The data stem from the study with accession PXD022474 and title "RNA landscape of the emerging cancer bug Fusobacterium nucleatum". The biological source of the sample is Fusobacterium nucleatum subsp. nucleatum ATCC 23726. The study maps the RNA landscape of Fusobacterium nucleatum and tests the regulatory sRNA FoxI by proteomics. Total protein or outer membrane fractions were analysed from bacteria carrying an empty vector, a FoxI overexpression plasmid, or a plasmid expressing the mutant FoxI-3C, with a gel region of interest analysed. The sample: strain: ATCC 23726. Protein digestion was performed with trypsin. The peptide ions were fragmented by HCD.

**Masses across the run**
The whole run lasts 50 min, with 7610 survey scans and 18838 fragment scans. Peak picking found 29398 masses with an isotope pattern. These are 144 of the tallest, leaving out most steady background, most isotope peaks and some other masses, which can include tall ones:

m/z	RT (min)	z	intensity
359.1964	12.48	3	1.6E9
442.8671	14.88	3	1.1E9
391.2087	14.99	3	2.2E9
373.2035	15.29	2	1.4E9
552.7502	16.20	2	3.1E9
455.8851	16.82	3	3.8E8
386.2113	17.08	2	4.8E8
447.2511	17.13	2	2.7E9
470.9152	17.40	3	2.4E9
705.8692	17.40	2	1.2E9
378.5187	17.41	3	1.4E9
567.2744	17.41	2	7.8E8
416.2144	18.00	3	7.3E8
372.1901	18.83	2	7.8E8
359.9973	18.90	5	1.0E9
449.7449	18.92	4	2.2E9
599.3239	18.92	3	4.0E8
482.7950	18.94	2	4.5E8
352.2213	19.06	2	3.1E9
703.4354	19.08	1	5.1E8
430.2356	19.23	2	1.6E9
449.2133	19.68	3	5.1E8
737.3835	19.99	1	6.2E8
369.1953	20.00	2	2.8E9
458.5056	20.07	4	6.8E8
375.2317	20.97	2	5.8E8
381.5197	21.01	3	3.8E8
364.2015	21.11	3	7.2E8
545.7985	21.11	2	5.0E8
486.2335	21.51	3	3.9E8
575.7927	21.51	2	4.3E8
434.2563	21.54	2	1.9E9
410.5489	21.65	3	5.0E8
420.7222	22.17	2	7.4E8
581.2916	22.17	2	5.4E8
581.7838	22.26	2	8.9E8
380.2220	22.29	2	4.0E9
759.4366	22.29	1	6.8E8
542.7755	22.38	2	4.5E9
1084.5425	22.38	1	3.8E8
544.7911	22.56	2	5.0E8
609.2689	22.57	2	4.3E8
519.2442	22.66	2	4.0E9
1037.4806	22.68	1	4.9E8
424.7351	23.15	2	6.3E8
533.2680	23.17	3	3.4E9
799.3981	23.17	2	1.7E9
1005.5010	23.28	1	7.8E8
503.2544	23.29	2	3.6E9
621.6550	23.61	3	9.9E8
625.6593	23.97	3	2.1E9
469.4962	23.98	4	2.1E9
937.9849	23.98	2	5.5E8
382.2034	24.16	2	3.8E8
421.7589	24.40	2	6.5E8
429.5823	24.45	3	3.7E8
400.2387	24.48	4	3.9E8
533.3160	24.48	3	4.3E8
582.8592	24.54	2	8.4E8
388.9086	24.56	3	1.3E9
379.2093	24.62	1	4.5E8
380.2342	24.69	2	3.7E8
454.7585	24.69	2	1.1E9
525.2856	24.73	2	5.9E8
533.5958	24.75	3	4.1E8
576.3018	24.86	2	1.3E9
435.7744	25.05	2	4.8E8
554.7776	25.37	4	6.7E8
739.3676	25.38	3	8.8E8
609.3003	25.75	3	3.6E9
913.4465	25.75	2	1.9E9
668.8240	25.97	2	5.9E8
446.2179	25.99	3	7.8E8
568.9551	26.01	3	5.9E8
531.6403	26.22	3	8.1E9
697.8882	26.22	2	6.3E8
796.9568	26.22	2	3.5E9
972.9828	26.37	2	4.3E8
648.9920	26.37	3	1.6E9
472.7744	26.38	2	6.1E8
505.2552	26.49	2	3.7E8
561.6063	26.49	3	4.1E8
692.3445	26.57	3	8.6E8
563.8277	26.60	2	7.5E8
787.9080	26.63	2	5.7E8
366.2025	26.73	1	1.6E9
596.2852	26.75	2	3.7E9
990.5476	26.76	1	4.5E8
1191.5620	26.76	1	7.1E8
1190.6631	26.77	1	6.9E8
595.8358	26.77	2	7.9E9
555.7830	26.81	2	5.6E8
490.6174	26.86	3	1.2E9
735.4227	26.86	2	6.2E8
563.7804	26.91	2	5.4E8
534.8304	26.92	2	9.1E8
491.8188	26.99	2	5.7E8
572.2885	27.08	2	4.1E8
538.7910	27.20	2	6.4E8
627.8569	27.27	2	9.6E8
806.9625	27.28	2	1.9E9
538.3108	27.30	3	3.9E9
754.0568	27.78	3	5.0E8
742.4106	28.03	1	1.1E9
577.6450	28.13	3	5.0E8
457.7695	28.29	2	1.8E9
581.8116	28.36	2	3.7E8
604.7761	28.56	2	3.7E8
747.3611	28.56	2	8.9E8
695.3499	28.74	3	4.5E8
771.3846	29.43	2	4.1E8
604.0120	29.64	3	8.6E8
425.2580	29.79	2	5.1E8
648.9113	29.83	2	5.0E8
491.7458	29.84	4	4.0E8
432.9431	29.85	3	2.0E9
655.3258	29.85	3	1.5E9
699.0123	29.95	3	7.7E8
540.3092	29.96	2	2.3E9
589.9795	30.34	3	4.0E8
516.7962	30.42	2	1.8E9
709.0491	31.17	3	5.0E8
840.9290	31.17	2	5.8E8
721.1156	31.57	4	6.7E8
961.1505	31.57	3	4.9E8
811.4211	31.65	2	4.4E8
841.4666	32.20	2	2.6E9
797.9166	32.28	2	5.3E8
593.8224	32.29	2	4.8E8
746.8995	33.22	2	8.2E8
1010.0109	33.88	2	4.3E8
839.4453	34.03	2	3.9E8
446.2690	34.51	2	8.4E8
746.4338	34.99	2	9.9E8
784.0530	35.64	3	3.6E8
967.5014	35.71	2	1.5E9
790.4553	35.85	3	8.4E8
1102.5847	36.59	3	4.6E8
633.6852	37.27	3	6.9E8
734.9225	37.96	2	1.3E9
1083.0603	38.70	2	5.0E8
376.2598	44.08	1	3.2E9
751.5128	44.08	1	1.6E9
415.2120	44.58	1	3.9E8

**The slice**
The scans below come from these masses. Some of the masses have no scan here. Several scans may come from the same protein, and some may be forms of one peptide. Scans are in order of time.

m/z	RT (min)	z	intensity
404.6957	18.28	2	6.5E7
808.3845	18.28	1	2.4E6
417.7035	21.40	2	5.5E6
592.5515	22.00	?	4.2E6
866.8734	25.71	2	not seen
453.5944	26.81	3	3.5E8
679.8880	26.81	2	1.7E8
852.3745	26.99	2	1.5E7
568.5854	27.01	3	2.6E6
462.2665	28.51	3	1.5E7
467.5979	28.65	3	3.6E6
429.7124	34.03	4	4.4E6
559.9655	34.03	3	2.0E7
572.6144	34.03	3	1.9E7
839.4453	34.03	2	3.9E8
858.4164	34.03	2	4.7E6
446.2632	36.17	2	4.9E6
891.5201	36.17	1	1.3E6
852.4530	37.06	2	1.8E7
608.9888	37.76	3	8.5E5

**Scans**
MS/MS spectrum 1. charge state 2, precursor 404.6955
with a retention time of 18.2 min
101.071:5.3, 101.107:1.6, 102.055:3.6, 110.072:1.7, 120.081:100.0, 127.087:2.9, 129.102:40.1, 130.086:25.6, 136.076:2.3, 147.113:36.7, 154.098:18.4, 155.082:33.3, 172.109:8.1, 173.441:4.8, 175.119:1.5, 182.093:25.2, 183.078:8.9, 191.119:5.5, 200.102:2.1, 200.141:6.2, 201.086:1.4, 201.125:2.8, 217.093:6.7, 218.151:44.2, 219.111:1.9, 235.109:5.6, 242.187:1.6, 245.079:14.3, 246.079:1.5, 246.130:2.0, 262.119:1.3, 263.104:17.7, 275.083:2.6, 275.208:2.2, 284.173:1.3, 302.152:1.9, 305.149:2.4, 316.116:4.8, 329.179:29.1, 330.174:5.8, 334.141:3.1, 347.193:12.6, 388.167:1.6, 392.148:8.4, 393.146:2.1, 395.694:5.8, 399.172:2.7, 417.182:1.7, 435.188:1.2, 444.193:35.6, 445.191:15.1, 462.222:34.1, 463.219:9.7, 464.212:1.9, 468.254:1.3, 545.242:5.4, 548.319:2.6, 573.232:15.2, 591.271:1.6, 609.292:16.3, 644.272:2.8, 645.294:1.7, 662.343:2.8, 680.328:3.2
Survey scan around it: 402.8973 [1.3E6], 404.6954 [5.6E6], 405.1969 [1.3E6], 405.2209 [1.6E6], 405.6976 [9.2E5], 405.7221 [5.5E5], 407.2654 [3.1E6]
Ranked matches:
- QAFDEAK (confidence 0.99)
Protein: 2-hydroxyglutaryl-CoA dehydratase D-component (hgdB, D5RC19)
Ion assignments: a1 = 101.071 | imm. K = 101.107 | imm. E = 102.055 | imm. F = 120.081 | y1-H2O = 129.102 | y1-NH3 = 130.086 | y1 = 147.113 | a2 = 172.109 | b2-H2O = 182.093 | b2-NH3 = 183.078 | b2 = 200.102 | y2-H2O = 200.141 | internal EA = 201.086 | y2-NH3 = 201.125 | y2 = 218.151 | internal FD-CO = 235.109 | internal DE = 245.079 | internal FD = 263.104 | y5++ = 305.149 | internal DEA = 316.116 | y3-H2O = 329.179 | internal AFD = 334.141 | y3 = 347.193 | internal FDE = 392.148 | parent-H2O++ = 395.694 | b4-H2O = 444.193 | y4-NH3 = 445.191 | y4 = 462.222 | b5-H2O = 573.232 | y5-H2O = 591.271 | y5 = 609.292 | b6-H2O = 644.272 | y6 = 680.328

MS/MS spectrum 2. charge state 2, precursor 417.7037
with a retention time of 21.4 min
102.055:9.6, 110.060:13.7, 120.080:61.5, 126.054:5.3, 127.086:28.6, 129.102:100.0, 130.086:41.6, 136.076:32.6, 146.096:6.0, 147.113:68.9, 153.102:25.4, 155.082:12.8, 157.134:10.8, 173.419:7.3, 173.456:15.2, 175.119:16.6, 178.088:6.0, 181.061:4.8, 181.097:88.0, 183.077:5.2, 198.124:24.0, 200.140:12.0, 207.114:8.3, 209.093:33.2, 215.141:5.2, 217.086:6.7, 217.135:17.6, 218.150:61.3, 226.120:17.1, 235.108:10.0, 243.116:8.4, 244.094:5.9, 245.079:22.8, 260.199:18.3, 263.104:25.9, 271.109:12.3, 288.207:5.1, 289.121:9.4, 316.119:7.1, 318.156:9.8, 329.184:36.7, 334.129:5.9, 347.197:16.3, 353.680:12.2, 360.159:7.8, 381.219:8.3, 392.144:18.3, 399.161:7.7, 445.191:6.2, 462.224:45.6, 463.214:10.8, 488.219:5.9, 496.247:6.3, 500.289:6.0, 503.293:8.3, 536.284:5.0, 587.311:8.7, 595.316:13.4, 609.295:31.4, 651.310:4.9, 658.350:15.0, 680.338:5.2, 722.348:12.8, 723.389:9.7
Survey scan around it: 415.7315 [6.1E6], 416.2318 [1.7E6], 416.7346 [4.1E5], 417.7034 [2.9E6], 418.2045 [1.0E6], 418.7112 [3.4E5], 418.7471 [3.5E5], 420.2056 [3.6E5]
Against scan 1, this peptide measures about 26.02 Da heavier. Shared peaks include that scan's y1, y2, y3, y4, y5 and y6. Moved by the same mass: that scan's b2 to 226.120.
Ranked matches:
- (+26)-QAFDEAK (confidence 0.90)
Protein: 2-hydroxyglutaryl-CoA dehydratase D-component (hgdB, D5RC19)
Ion assignments: imm. E = 102.055 | imm. F = 120.080 | a1 = 127.086 | y1-H2O = 129.102 | y1-NH3 = 130.086 | y1 = 147.113 | b1 = 155.082 | a2 = 198.124 | y2-H2O = 200.140 | b2-NH3 = 209.093 | internal DE-CO = 217.086 | y2 = 218.150 | b2 = 226.120 | internal FD-CO = 235.108 | internal DE = 245.079 | internal FD = 263.104 | internal DEA = 316.119 | y3-H2O = 329.184 | y3 = 347.197 | y4-NH3 = 445.191 | y4 = 462.224 | b4 = 488.219 | y5 = 609.295 | y6 = 680.338

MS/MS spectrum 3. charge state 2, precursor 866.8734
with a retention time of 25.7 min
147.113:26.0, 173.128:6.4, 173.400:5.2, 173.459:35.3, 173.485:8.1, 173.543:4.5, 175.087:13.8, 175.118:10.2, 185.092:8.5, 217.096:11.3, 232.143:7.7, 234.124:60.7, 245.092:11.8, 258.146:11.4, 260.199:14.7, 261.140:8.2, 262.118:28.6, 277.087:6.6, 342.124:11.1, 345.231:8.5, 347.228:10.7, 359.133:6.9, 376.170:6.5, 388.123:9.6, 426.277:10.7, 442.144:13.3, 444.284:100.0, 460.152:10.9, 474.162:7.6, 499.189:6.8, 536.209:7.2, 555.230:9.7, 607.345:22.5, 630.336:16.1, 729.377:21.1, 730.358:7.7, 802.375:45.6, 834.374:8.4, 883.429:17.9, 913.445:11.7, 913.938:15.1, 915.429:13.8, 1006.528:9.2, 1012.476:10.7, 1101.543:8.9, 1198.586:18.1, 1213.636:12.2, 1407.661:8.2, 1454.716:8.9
Ranked matches:
- NFNDTEEM(ox)EYPSLK (confidence 0.99)
Protein: 2-hydroxyglutaryl-CoA dehydratase D-component (hgdB, D5RC19)
Ion assignments: y1 = 147.113 | internal PS = 185.092 | a2 = 234.124 | b2-NH3 = 245.092 | y2 = 260.199 | b2 = 262.118 | internal EM(ox) = 277.087 | y3 = 347.228 | b3-NH3 = 359.133 | y4-H2O = 426.277 | y4 = 444.284 | b4-NH3 = 474.162 | y5 = 607.345 | y7 = 883.429 | y8 = 1012.476

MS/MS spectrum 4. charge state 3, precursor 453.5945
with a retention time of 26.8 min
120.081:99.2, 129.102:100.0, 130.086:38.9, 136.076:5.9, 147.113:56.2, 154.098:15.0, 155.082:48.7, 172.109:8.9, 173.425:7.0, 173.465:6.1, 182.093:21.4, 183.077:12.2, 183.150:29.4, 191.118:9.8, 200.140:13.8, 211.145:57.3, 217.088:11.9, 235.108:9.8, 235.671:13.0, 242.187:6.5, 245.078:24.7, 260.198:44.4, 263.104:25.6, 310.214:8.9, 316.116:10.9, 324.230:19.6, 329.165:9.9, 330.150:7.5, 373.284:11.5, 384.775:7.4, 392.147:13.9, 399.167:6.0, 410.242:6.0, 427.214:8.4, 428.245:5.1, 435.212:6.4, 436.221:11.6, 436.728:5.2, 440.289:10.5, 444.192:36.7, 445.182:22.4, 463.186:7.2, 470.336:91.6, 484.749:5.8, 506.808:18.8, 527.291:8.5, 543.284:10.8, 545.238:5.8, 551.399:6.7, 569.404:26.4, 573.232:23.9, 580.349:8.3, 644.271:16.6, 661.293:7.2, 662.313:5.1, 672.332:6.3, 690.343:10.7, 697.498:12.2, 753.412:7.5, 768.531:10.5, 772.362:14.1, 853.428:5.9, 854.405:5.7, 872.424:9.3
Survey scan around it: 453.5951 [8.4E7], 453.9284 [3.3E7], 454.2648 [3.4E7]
Relative to scan 1, this peptide measures about 550.39 Da heavier. Shared peaks include scan 1's y1. Moved by the same mass, divided by the ion's charge: scan 1's y2 to 768.531 (y7 here), y5++ to 580.349 (y10++ here).
Ranked matches:
- QAFDEAKVPLIK (confidence 0.99)
Protein: 2-hydroxyglutaryl-CoA dehydratase D-component (hgdB, D5RC19)
Ion assignments: imm. F = 120.081 | y1-H2O = 129.102 | y1-NH3 = 130.086 | y1 = 147.113 | a2 = 172.109 | b2-H2O = 182.093 | b2-NH3 = 183.077 | internal PL-CO = 183.150 | internal AK = 200.140 | internal PL = 211.145 | internal FD-CO = 235.108 | y4++ = 235.671 | y2-H2O = 242.187 | internal DE = 245.078 | y2 = 260.198 | internal FD = 263.104 | internal VPL = 310.214 | internal DEA = 316.116 | internal PLI = 324.230 | b3-H2O = 329.165 | b3-NH3 = 330.150 | y3 = 373.284 | y7++ = 384.775 | internal FDE = 392.147 | b8-H2O++ = 436.221 | y8-H2O++ = 440.289 | b4-H2O = 444.192 | internal AFDE = 463.186 | y4 = 470.336 | b9-H2O++ = 484.749 | y9++ = 506.808 | y5 = 569.404 | b5-H2O = 573.232 | y10++ = 580.349 | b6-H2O = 644.271 | y6 = 697.498 | y7 = 768.531 | b7-H2O = 772.362 | b8-NH3 = 872.424

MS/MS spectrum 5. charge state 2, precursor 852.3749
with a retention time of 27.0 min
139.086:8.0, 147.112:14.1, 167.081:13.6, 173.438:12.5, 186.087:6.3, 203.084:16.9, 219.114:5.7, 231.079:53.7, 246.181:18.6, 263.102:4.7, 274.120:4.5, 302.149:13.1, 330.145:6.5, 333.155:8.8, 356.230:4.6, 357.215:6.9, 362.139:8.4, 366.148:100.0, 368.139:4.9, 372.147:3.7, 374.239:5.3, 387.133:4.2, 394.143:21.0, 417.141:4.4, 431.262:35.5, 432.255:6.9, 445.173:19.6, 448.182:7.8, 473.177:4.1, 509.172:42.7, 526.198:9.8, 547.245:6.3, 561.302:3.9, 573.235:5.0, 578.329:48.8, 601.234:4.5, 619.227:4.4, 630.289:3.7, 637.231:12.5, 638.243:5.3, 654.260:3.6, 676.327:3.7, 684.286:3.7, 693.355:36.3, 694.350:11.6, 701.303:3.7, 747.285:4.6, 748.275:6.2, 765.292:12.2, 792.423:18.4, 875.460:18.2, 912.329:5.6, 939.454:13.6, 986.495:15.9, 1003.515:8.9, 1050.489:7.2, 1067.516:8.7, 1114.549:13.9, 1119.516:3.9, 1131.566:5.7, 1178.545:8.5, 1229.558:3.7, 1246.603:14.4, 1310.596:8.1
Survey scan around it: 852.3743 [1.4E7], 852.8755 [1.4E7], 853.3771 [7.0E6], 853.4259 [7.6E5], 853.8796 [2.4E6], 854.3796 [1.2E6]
Ranked matches:
- (ac)-MGYDQQM(ox)VDFGQVK (confidence 0.90)
Protein: 2-hydroxyglutaryl-CoA dehydratase D-component (hgdB, D5RC19)
Ion assignments: y1 = 147.112 | internal GQ = 186.087 | a2 = 203.084 | b2 = 231.079 | y2 = 246.181 | internal DF = 263.102 | internal FGQ = 333.155 | y3-H2O = 356.230 | y3-NH3 = 357.215 | internal M(ox)VD = 362.139 | a3 = 366.148 | y3 = 374.239 | b3 = 394.143 | y4 = 431.262 | internal DFGQ = 448.182 | b4 = 509.172 | y5-NH3 = 561.302 | y5 = 578.329 | b5-H2O = 619.227 | b5 = 637.231 | y6-NH3 = 676.327 | y6 = 693.355 | b6-H2O = 747.285 | b6 = 765.292 | y7 = 792.423 | y8-CH4SO = 875.460 | b7 = 912.329 | y8 = 939.454 | y9-CH4SO = 1003.515 | y9-NH3 = 1050.489 | y9 = 1067.516 | y10-NH3 = 1178.545 | y11-CH4SO = 1246.603 | y11 = 1310.596

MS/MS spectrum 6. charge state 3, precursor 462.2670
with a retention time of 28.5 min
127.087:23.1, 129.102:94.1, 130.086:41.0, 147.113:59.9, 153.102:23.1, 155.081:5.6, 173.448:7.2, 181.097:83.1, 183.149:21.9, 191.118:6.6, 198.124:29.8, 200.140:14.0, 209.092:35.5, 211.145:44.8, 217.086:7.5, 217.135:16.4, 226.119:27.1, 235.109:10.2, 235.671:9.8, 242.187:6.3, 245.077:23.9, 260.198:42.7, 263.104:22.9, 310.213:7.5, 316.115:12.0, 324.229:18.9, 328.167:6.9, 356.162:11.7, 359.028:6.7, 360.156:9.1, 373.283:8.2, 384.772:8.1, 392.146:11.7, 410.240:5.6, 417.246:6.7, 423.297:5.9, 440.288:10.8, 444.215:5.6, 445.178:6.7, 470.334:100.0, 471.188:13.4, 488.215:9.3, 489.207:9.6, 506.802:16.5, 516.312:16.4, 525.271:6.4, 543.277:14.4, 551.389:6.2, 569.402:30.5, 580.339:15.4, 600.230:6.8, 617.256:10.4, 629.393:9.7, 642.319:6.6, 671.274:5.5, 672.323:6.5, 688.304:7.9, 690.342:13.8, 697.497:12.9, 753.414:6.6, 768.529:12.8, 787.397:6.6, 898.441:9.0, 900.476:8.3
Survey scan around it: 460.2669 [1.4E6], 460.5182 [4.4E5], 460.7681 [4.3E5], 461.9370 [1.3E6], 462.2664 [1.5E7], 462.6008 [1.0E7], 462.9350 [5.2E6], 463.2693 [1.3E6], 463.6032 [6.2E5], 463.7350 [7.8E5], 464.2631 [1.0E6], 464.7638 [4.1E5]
Compared with scan 4, the neutral mass is about 26.02 Da heavier. Recurring here: that scan's y4, y4++, y5, y6, y7, y7++, y9++ and y10++.
Ranked matches:
- (+26)-QAFDEAKVPLIK (confidence 0.80)
Protein: 2-hydroxyglutaryl-CoA dehydratase D-component (hgdB, D5RC19), if the peptide is right
Ion assignments: a1 = 127.087 | y1-H2O = 129.102 | y1-NH3 = 130.086 | y1 = 147.113 | b1 = 155.081 | internal PL-CO = 183.149 | a2 = 198.124 | internal AK = 200.140 | b2-NH3 = 209.092 | internal PL = 211.145 | b2 = 226.119 | internal FD-CO = 235.109 | y4++ = 235.671 | y2-H2O = 242.187 | internal DE = 245.077 | y2 = 260.198 | internal FD = 263.104 | internal VPL = 310.213 | internal DEA = 316.115 | internal PLI = 324.229 | b3-NH3 = 356.162 | y3 = 373.283 | y7++ = 384.772 | internal FDE = 392.146 | internal VPLI = 423.297 | y8-H2O++ = 440.288 | y4 = 470.334 | b4-NH3 = 471.188 | b4 = 488.215 | y9++ = 506.802 | y5 = 569.402 | y10++ = 580.339 | b5-NH3 = 600.230 | b5 = 617.256 | b6-NH3 = 671.274 | y6 = 697.497 | y7 = 768.529

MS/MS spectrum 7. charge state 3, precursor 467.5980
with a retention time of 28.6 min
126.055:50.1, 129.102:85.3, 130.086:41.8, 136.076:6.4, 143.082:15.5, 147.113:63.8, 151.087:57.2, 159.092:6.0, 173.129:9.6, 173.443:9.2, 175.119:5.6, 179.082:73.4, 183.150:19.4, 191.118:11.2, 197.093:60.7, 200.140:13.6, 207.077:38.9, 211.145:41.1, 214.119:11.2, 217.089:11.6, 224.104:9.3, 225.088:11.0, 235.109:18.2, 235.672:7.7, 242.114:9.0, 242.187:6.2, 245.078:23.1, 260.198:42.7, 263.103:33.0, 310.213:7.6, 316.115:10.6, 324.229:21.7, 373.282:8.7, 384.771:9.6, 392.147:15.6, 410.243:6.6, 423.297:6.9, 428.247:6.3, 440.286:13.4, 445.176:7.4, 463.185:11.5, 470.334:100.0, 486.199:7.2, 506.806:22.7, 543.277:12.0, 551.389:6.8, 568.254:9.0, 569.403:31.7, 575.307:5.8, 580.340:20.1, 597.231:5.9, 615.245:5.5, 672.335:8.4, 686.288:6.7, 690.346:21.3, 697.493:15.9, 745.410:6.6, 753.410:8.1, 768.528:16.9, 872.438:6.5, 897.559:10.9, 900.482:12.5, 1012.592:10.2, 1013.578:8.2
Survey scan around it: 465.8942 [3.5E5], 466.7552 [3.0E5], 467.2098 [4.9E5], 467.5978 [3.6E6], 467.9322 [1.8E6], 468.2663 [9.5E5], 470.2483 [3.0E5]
Against scan 4, the neutral mass is about 42.01 Da heavier. Recurring here: that scan's y4, y4++, y5, y6, y7, y7++, y9++ and y10++.
Ranked matches:
- (ac)-QAFDEAKVPLIK (confidence 0.80)
Protein: 2-hydroxyglutaryl-CoA dehydratase D-component (hgdB, D5RC19), if the peptide is right
Ion assignments: y1-H2O = 129.102 | y1-NH3 = 130.086 | a1 = 143.082 | y1 = 147.113 | a2 = 214.119 | b2-H2O = 224.104 | b2-NH3 = 225.088 | y4++ = 235.672 | b2 = 242.114 | y2-H2O = 242.187 | y2 = 260.198 | internal VPL = 310.213 | internal DEA = 316.115 | internal PLI = 324.229 | y3 = 373.282 | y7++ = 384.771 | internal FDE = 392.147 | internal VPLI = 423.297 | y8-H2O++ = 440.286 | internal AFDE = 463.185 | y4 = 470.334 | b4-H2O = 486.199 | y9++ = 506.806 | y5 = 569.403 | y10++ = 580.340 | b5-H2O = 615.245 | y6 = 697.493 | y7 = 768.528

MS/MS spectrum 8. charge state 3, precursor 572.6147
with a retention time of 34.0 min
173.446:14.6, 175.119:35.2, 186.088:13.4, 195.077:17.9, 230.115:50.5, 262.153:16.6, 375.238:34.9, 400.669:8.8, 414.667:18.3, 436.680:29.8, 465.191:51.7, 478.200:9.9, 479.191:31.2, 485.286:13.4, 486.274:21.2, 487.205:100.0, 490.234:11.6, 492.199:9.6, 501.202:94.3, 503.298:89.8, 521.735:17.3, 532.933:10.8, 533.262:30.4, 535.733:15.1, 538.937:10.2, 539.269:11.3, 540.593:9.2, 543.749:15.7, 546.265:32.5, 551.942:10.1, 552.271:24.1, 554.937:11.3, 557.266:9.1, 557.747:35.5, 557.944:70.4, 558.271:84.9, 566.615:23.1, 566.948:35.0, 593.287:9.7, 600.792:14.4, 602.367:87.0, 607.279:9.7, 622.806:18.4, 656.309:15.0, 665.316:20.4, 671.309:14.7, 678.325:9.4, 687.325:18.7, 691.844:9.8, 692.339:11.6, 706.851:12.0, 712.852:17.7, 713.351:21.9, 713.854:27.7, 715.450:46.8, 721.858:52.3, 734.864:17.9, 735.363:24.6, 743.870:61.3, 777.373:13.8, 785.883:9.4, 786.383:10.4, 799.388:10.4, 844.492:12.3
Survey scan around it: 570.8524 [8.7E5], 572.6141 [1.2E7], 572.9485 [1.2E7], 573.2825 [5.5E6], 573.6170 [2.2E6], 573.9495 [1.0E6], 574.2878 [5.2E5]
Ranked matches:
- TQLETFNELVQLSR with a calcium ion in place of two protons (+37.947 Da); the site is not settled (confidence 0.90)
Protein: 2-hydroxyglutaryl-CoA dehydratase D-component (hgdB, D5RC19)
Ion assignments: y1 = 175.119 | b2 = 230.115 | y2 = 262.153 | y3 = 375.238 | y4-H2O = 485.286 | y4-NH3 = 486.274 | y4 = 503.298 | y13+++ = 538.937 | y13+++ isotope = 539.269 | parent-H2O+++ = 566.615 | parent-NH3+++ = 566.948 | y5 = 602.367 | y11-H2O++ = 678.325 | y11++ = 687.325 | y6 = 715.450 | y12-H2O++ = 734.864 | y12-NH3++ = 735.363 | y12++ = 743.870 | y13-NH3++ = 799.388 | y7 = 844.492

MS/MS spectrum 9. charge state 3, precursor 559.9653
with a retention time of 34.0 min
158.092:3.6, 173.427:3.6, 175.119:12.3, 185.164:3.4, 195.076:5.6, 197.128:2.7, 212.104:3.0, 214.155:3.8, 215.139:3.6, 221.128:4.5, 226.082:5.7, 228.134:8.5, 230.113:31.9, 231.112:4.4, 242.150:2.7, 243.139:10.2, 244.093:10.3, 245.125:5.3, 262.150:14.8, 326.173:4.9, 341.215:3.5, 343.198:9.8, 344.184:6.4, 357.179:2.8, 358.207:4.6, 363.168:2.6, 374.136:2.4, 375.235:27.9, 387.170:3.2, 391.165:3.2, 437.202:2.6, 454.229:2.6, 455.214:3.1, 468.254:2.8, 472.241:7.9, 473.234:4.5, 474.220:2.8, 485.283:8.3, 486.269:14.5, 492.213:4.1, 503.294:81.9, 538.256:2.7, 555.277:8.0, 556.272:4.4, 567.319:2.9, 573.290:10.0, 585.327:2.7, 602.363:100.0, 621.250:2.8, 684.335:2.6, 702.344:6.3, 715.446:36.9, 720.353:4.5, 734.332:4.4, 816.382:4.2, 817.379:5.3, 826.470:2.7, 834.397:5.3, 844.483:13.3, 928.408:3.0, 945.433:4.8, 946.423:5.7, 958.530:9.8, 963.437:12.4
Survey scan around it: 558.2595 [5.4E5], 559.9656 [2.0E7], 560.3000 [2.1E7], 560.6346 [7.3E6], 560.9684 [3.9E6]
Against scan 8, the neutral mass is about 37.95 Da lighter. Recurring here: scan 8's b2, y1, y2, y3, y4, y5, y6 and y7.
Ranked matches:
- TQLETFNELVQLSR (confidence 0.99)
Protein: 2-hydroxyglutaryl-CoA dehydratase D-component (hgdB, D5RC19)
Ion assignments: y1-NH3 = 158.092 | y1 = 175.119 | b2-H2O = 212.104 | internal QL-CO = 214.155 | internal NE-H2O = 226.082 | internal VQ = 228.134 | b2 = 230.113 | internal QL = 242.150 | internal NE = 244.093 | y2-NH3 = 245.125 | y2 = 262.150 | b3-NH3 = 326.173 | internal LVQ = 341.215 | b3 = 343.198 | internal NEL = 357.179 | y3-NH3 = 358.207 | internal TFN = 363.168 | y3 = 375.235 | b4-H2O = 454.229 | b4-NH3 = 455.214 | b4 = 472.241 | y4-H2O = 485.283 | y4-NH3 = 486.269 | y4 = 503.294 | b5-H2O = 555.277 | b5 = 573.290 | y5-NH3 = 585.327 | y5 = 602.363 | b6-H2O = 702.344 | y6 = 715.446 | b6 = 720.353 | b7-H2O = 816.382 | b7-NH3 = 817.379 | y7-H2O = 826.470 | b7 = 834.397 | y7 = 844.483 | b8-H2O = 945.433 | b8-NH3 = 946.423 | y8 = 958.530 | b8 = 963.437

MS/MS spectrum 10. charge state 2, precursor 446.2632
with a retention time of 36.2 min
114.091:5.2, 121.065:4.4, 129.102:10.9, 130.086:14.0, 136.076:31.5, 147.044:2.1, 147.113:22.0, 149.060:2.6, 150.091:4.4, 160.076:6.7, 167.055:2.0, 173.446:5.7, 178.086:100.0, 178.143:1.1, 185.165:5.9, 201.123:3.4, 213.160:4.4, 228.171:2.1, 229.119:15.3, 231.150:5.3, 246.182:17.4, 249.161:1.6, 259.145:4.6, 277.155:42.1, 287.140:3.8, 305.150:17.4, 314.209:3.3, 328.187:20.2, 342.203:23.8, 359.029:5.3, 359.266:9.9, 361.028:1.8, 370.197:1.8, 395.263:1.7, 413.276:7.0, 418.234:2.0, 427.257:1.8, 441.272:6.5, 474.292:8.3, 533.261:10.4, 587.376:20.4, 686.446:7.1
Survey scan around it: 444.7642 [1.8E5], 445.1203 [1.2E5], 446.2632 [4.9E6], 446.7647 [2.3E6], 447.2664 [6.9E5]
Ranked matches:
- (ac)-YVLDLVK (confidence 0.85)
Protein: 2-hydroxyglutaryl-CoA dehydratase D-component (hgdB, D5RC19)
Ion assignments: y1-H2O = 129.102 | y1-NH3 = 130.086 | imm. Y = 136.076 | y1 = 147.113 | a1 = 178.086 | internal VL-CO = 185.165 | internal LD-CO = 201.123 | internal VL = 213.160 | y2-H2O = 228.171 | internal LD = 229.119 | y2 = 246.182 | a2 = 277.155 | b2-H2O = 287.140 | b2 = 305.150 | internal VLD = 328.187 | internal LDL = 342.203 | y3 = 359.266 | b3 = 418.234 | internal VLDL = 441.272 | y4 = 474.292 | b4 = 533.261 | y5 = 587.376 | y6 = 686.446

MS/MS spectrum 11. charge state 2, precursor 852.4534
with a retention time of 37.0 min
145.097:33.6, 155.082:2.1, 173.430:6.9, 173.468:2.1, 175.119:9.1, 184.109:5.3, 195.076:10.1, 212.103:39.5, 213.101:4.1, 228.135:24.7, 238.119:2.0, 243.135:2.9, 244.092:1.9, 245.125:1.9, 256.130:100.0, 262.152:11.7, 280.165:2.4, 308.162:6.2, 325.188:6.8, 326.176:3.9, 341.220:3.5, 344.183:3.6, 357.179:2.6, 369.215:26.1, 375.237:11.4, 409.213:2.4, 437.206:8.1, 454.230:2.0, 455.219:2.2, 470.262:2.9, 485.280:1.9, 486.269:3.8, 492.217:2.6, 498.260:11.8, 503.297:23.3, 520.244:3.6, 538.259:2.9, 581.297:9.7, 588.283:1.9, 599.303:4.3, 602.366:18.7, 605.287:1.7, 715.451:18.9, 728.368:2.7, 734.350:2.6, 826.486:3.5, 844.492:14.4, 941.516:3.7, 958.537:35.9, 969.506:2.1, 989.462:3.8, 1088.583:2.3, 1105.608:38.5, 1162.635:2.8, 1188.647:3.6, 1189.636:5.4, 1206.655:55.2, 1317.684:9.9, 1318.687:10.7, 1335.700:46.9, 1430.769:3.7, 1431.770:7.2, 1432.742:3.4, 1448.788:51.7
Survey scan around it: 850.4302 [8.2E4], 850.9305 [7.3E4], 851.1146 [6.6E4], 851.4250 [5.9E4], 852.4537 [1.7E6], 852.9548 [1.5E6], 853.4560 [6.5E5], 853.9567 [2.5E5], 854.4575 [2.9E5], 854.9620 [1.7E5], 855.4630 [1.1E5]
Relative to scan 9, the neutral mass is about 26.02 Da heavier. Recurring here: scan 9's y1, y2, y3, y4, y5, y6, y7 and y8. Moved by the same mass: scan 9's b2 to 256.130, b3 to 369.215, b4 to 498.260, b5 to 599.303, b8 to 989.462.
Ranked matches:
- (+26)-TQLETFNELVQLSR (confidence 0.80)
Protein: 2-hydroxyglutaryl-CoA dehydratase D-component (hgdB, D5RC19), if the peptide is right
Ion assignments: y1 = 175.119 | a2 = 228.135 | b2-H2O = 238.119 | internal LE = 243.135 | internal NE = 244.092 | y2-NH3 = 245.125 | b2 = 256.130 | y2 = 262.152 | internal LET-H2O = 326.176 | a3 = 341.220 | internal LET = 344.183 | internal NEL = 357.179 | b3 = 369.215 | y3 = 375.237 | a4 = 470.262 | y4-NH3 = 486.269 | b4 = 498.260 | y4 = 503.297 | b5-H2O = 581.297 | b5 = 599.303 | y5 = 602.366 | y6 = 715.451 | b6-H2O = 728.368 | y7-H2O = 826.486 | y7 = 844.492 | y8-NH3 = 941.516 | y8 = 958.537 | b8 = 989.462 | y9-NH3 = 1088.583 | y9 = 1105.608 | y10-H2O = 1188.647 | y10-NH3 = 1189.636 | y10 = 1206.655 | y11-H2O = 1317.684 | y11-H2O isotope = 1318.687 | y11 = 1335.700 | y12-H2O = 1430.769 | y12-NH3 = 1431.770 | y12 = 1448.788

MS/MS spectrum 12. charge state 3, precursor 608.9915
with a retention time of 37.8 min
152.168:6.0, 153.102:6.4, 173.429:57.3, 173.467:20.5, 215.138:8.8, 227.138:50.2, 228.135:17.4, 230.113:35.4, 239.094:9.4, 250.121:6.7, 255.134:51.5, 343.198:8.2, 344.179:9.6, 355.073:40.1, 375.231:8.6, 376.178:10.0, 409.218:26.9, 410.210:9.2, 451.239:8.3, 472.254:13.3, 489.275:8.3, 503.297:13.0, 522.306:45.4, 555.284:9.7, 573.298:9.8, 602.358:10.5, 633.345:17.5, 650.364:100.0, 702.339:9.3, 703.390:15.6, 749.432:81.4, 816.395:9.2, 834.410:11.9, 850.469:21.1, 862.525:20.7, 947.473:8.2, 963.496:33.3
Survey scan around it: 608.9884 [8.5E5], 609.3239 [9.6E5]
Compared with scan 9, the neutral mass is about 147.08 Da heavier. The peaks in common include that scan's b2, b3, b5 and b7. Moved by the same mass: scan 9's y2 to 409.218 (y3 here), y3 to 522.306 (y4 here), y4 to 650.364 (y5 here), y5 to 749.432 (y6 here), y6 to 862.525 (y7 here).
Ranked matches:
- TQLETFNELVQLSRF (confidence 0.90)
Protein: 2-hydroxyglutaryl-CoA dehydratase D-component (hgdB, D5RC19)
Ion assignments: internal VQ = 228.135 | b2 = 230.113 | b3 = 343.198 | y3 = 409.218 | y4 = 522.306 | b5-H2O = 555.284 | b5 = 573.298 | y5-NH3 = 633.345 | y5 = 650.364 | b6-H2O = 702.339 | y6 = 749.432 | b7-H2O = 816.395 | b7 = 834.410 | y7 = 862.525

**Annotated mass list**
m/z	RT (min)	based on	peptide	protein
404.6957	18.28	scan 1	QAFDEAK	hgdB
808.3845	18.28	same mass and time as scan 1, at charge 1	QAFDEAK	hgdB
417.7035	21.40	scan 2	(+26)-QAFDEAK	hgdB
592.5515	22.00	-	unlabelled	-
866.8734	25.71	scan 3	NFNDTEEM(ox)EYPSLK	hgdB
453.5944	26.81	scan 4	QAFDEAKVPLIK	hgdB
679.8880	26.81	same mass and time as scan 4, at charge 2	QAFDEAKVPLIK	hgdB
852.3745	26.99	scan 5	(ac)-MGYDQQM(ox)VDFGQVK	hgdB
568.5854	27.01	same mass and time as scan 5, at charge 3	(ac)-MGYDQQM(ox)VDFGQVK	hgdB
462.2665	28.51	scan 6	(+26)-QAFDEAKVPLIK (uncertain)	hgdB, if the peptide is right
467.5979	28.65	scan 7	(ac)-QAFDEAKVPLIK (uncertain)	hgdB, if the peptide is right
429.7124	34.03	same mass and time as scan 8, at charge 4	TQLETFNELVQLSR plus a calcium ion in place of two protons (+37.947 Da), site not determined	hgdB
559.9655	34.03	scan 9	TQLETFNELVQLSR	hgdB
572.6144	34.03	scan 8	TQLETFNELVQLSR and a calcium ion in place of two protons (+37.947 Da), position not fixed by the fragments	hgdB
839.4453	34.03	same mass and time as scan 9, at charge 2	TQLETFNELVQLSR	hgdB
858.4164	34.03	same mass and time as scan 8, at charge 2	TQLETFNELVQLSR and a calcium ion in place of two protons (+37.947 Da), position not fixed by the fragments	hgdB
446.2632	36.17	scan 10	(ac)-YVLDLVK	hgdB
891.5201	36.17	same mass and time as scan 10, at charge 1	(ac)-YVLDLVK	hgdB
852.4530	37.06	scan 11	(+26)-TQLETFNELVQLSR (uncertain)	hgdB, if the peptide is right
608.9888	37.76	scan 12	TQLETFNELVQLSRF	hgdB

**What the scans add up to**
- Scans 1, 2, 3, 4, 5, 8, 9, 10 and 12: 7 peptides of 2-hydroxyglutaryl-CoA dehydratase D-component (hgdB, D5RC19). These scans cover residues 309-315 and 328-382 of its 382 residues. Scans 6, 7 and 11 may belong here too.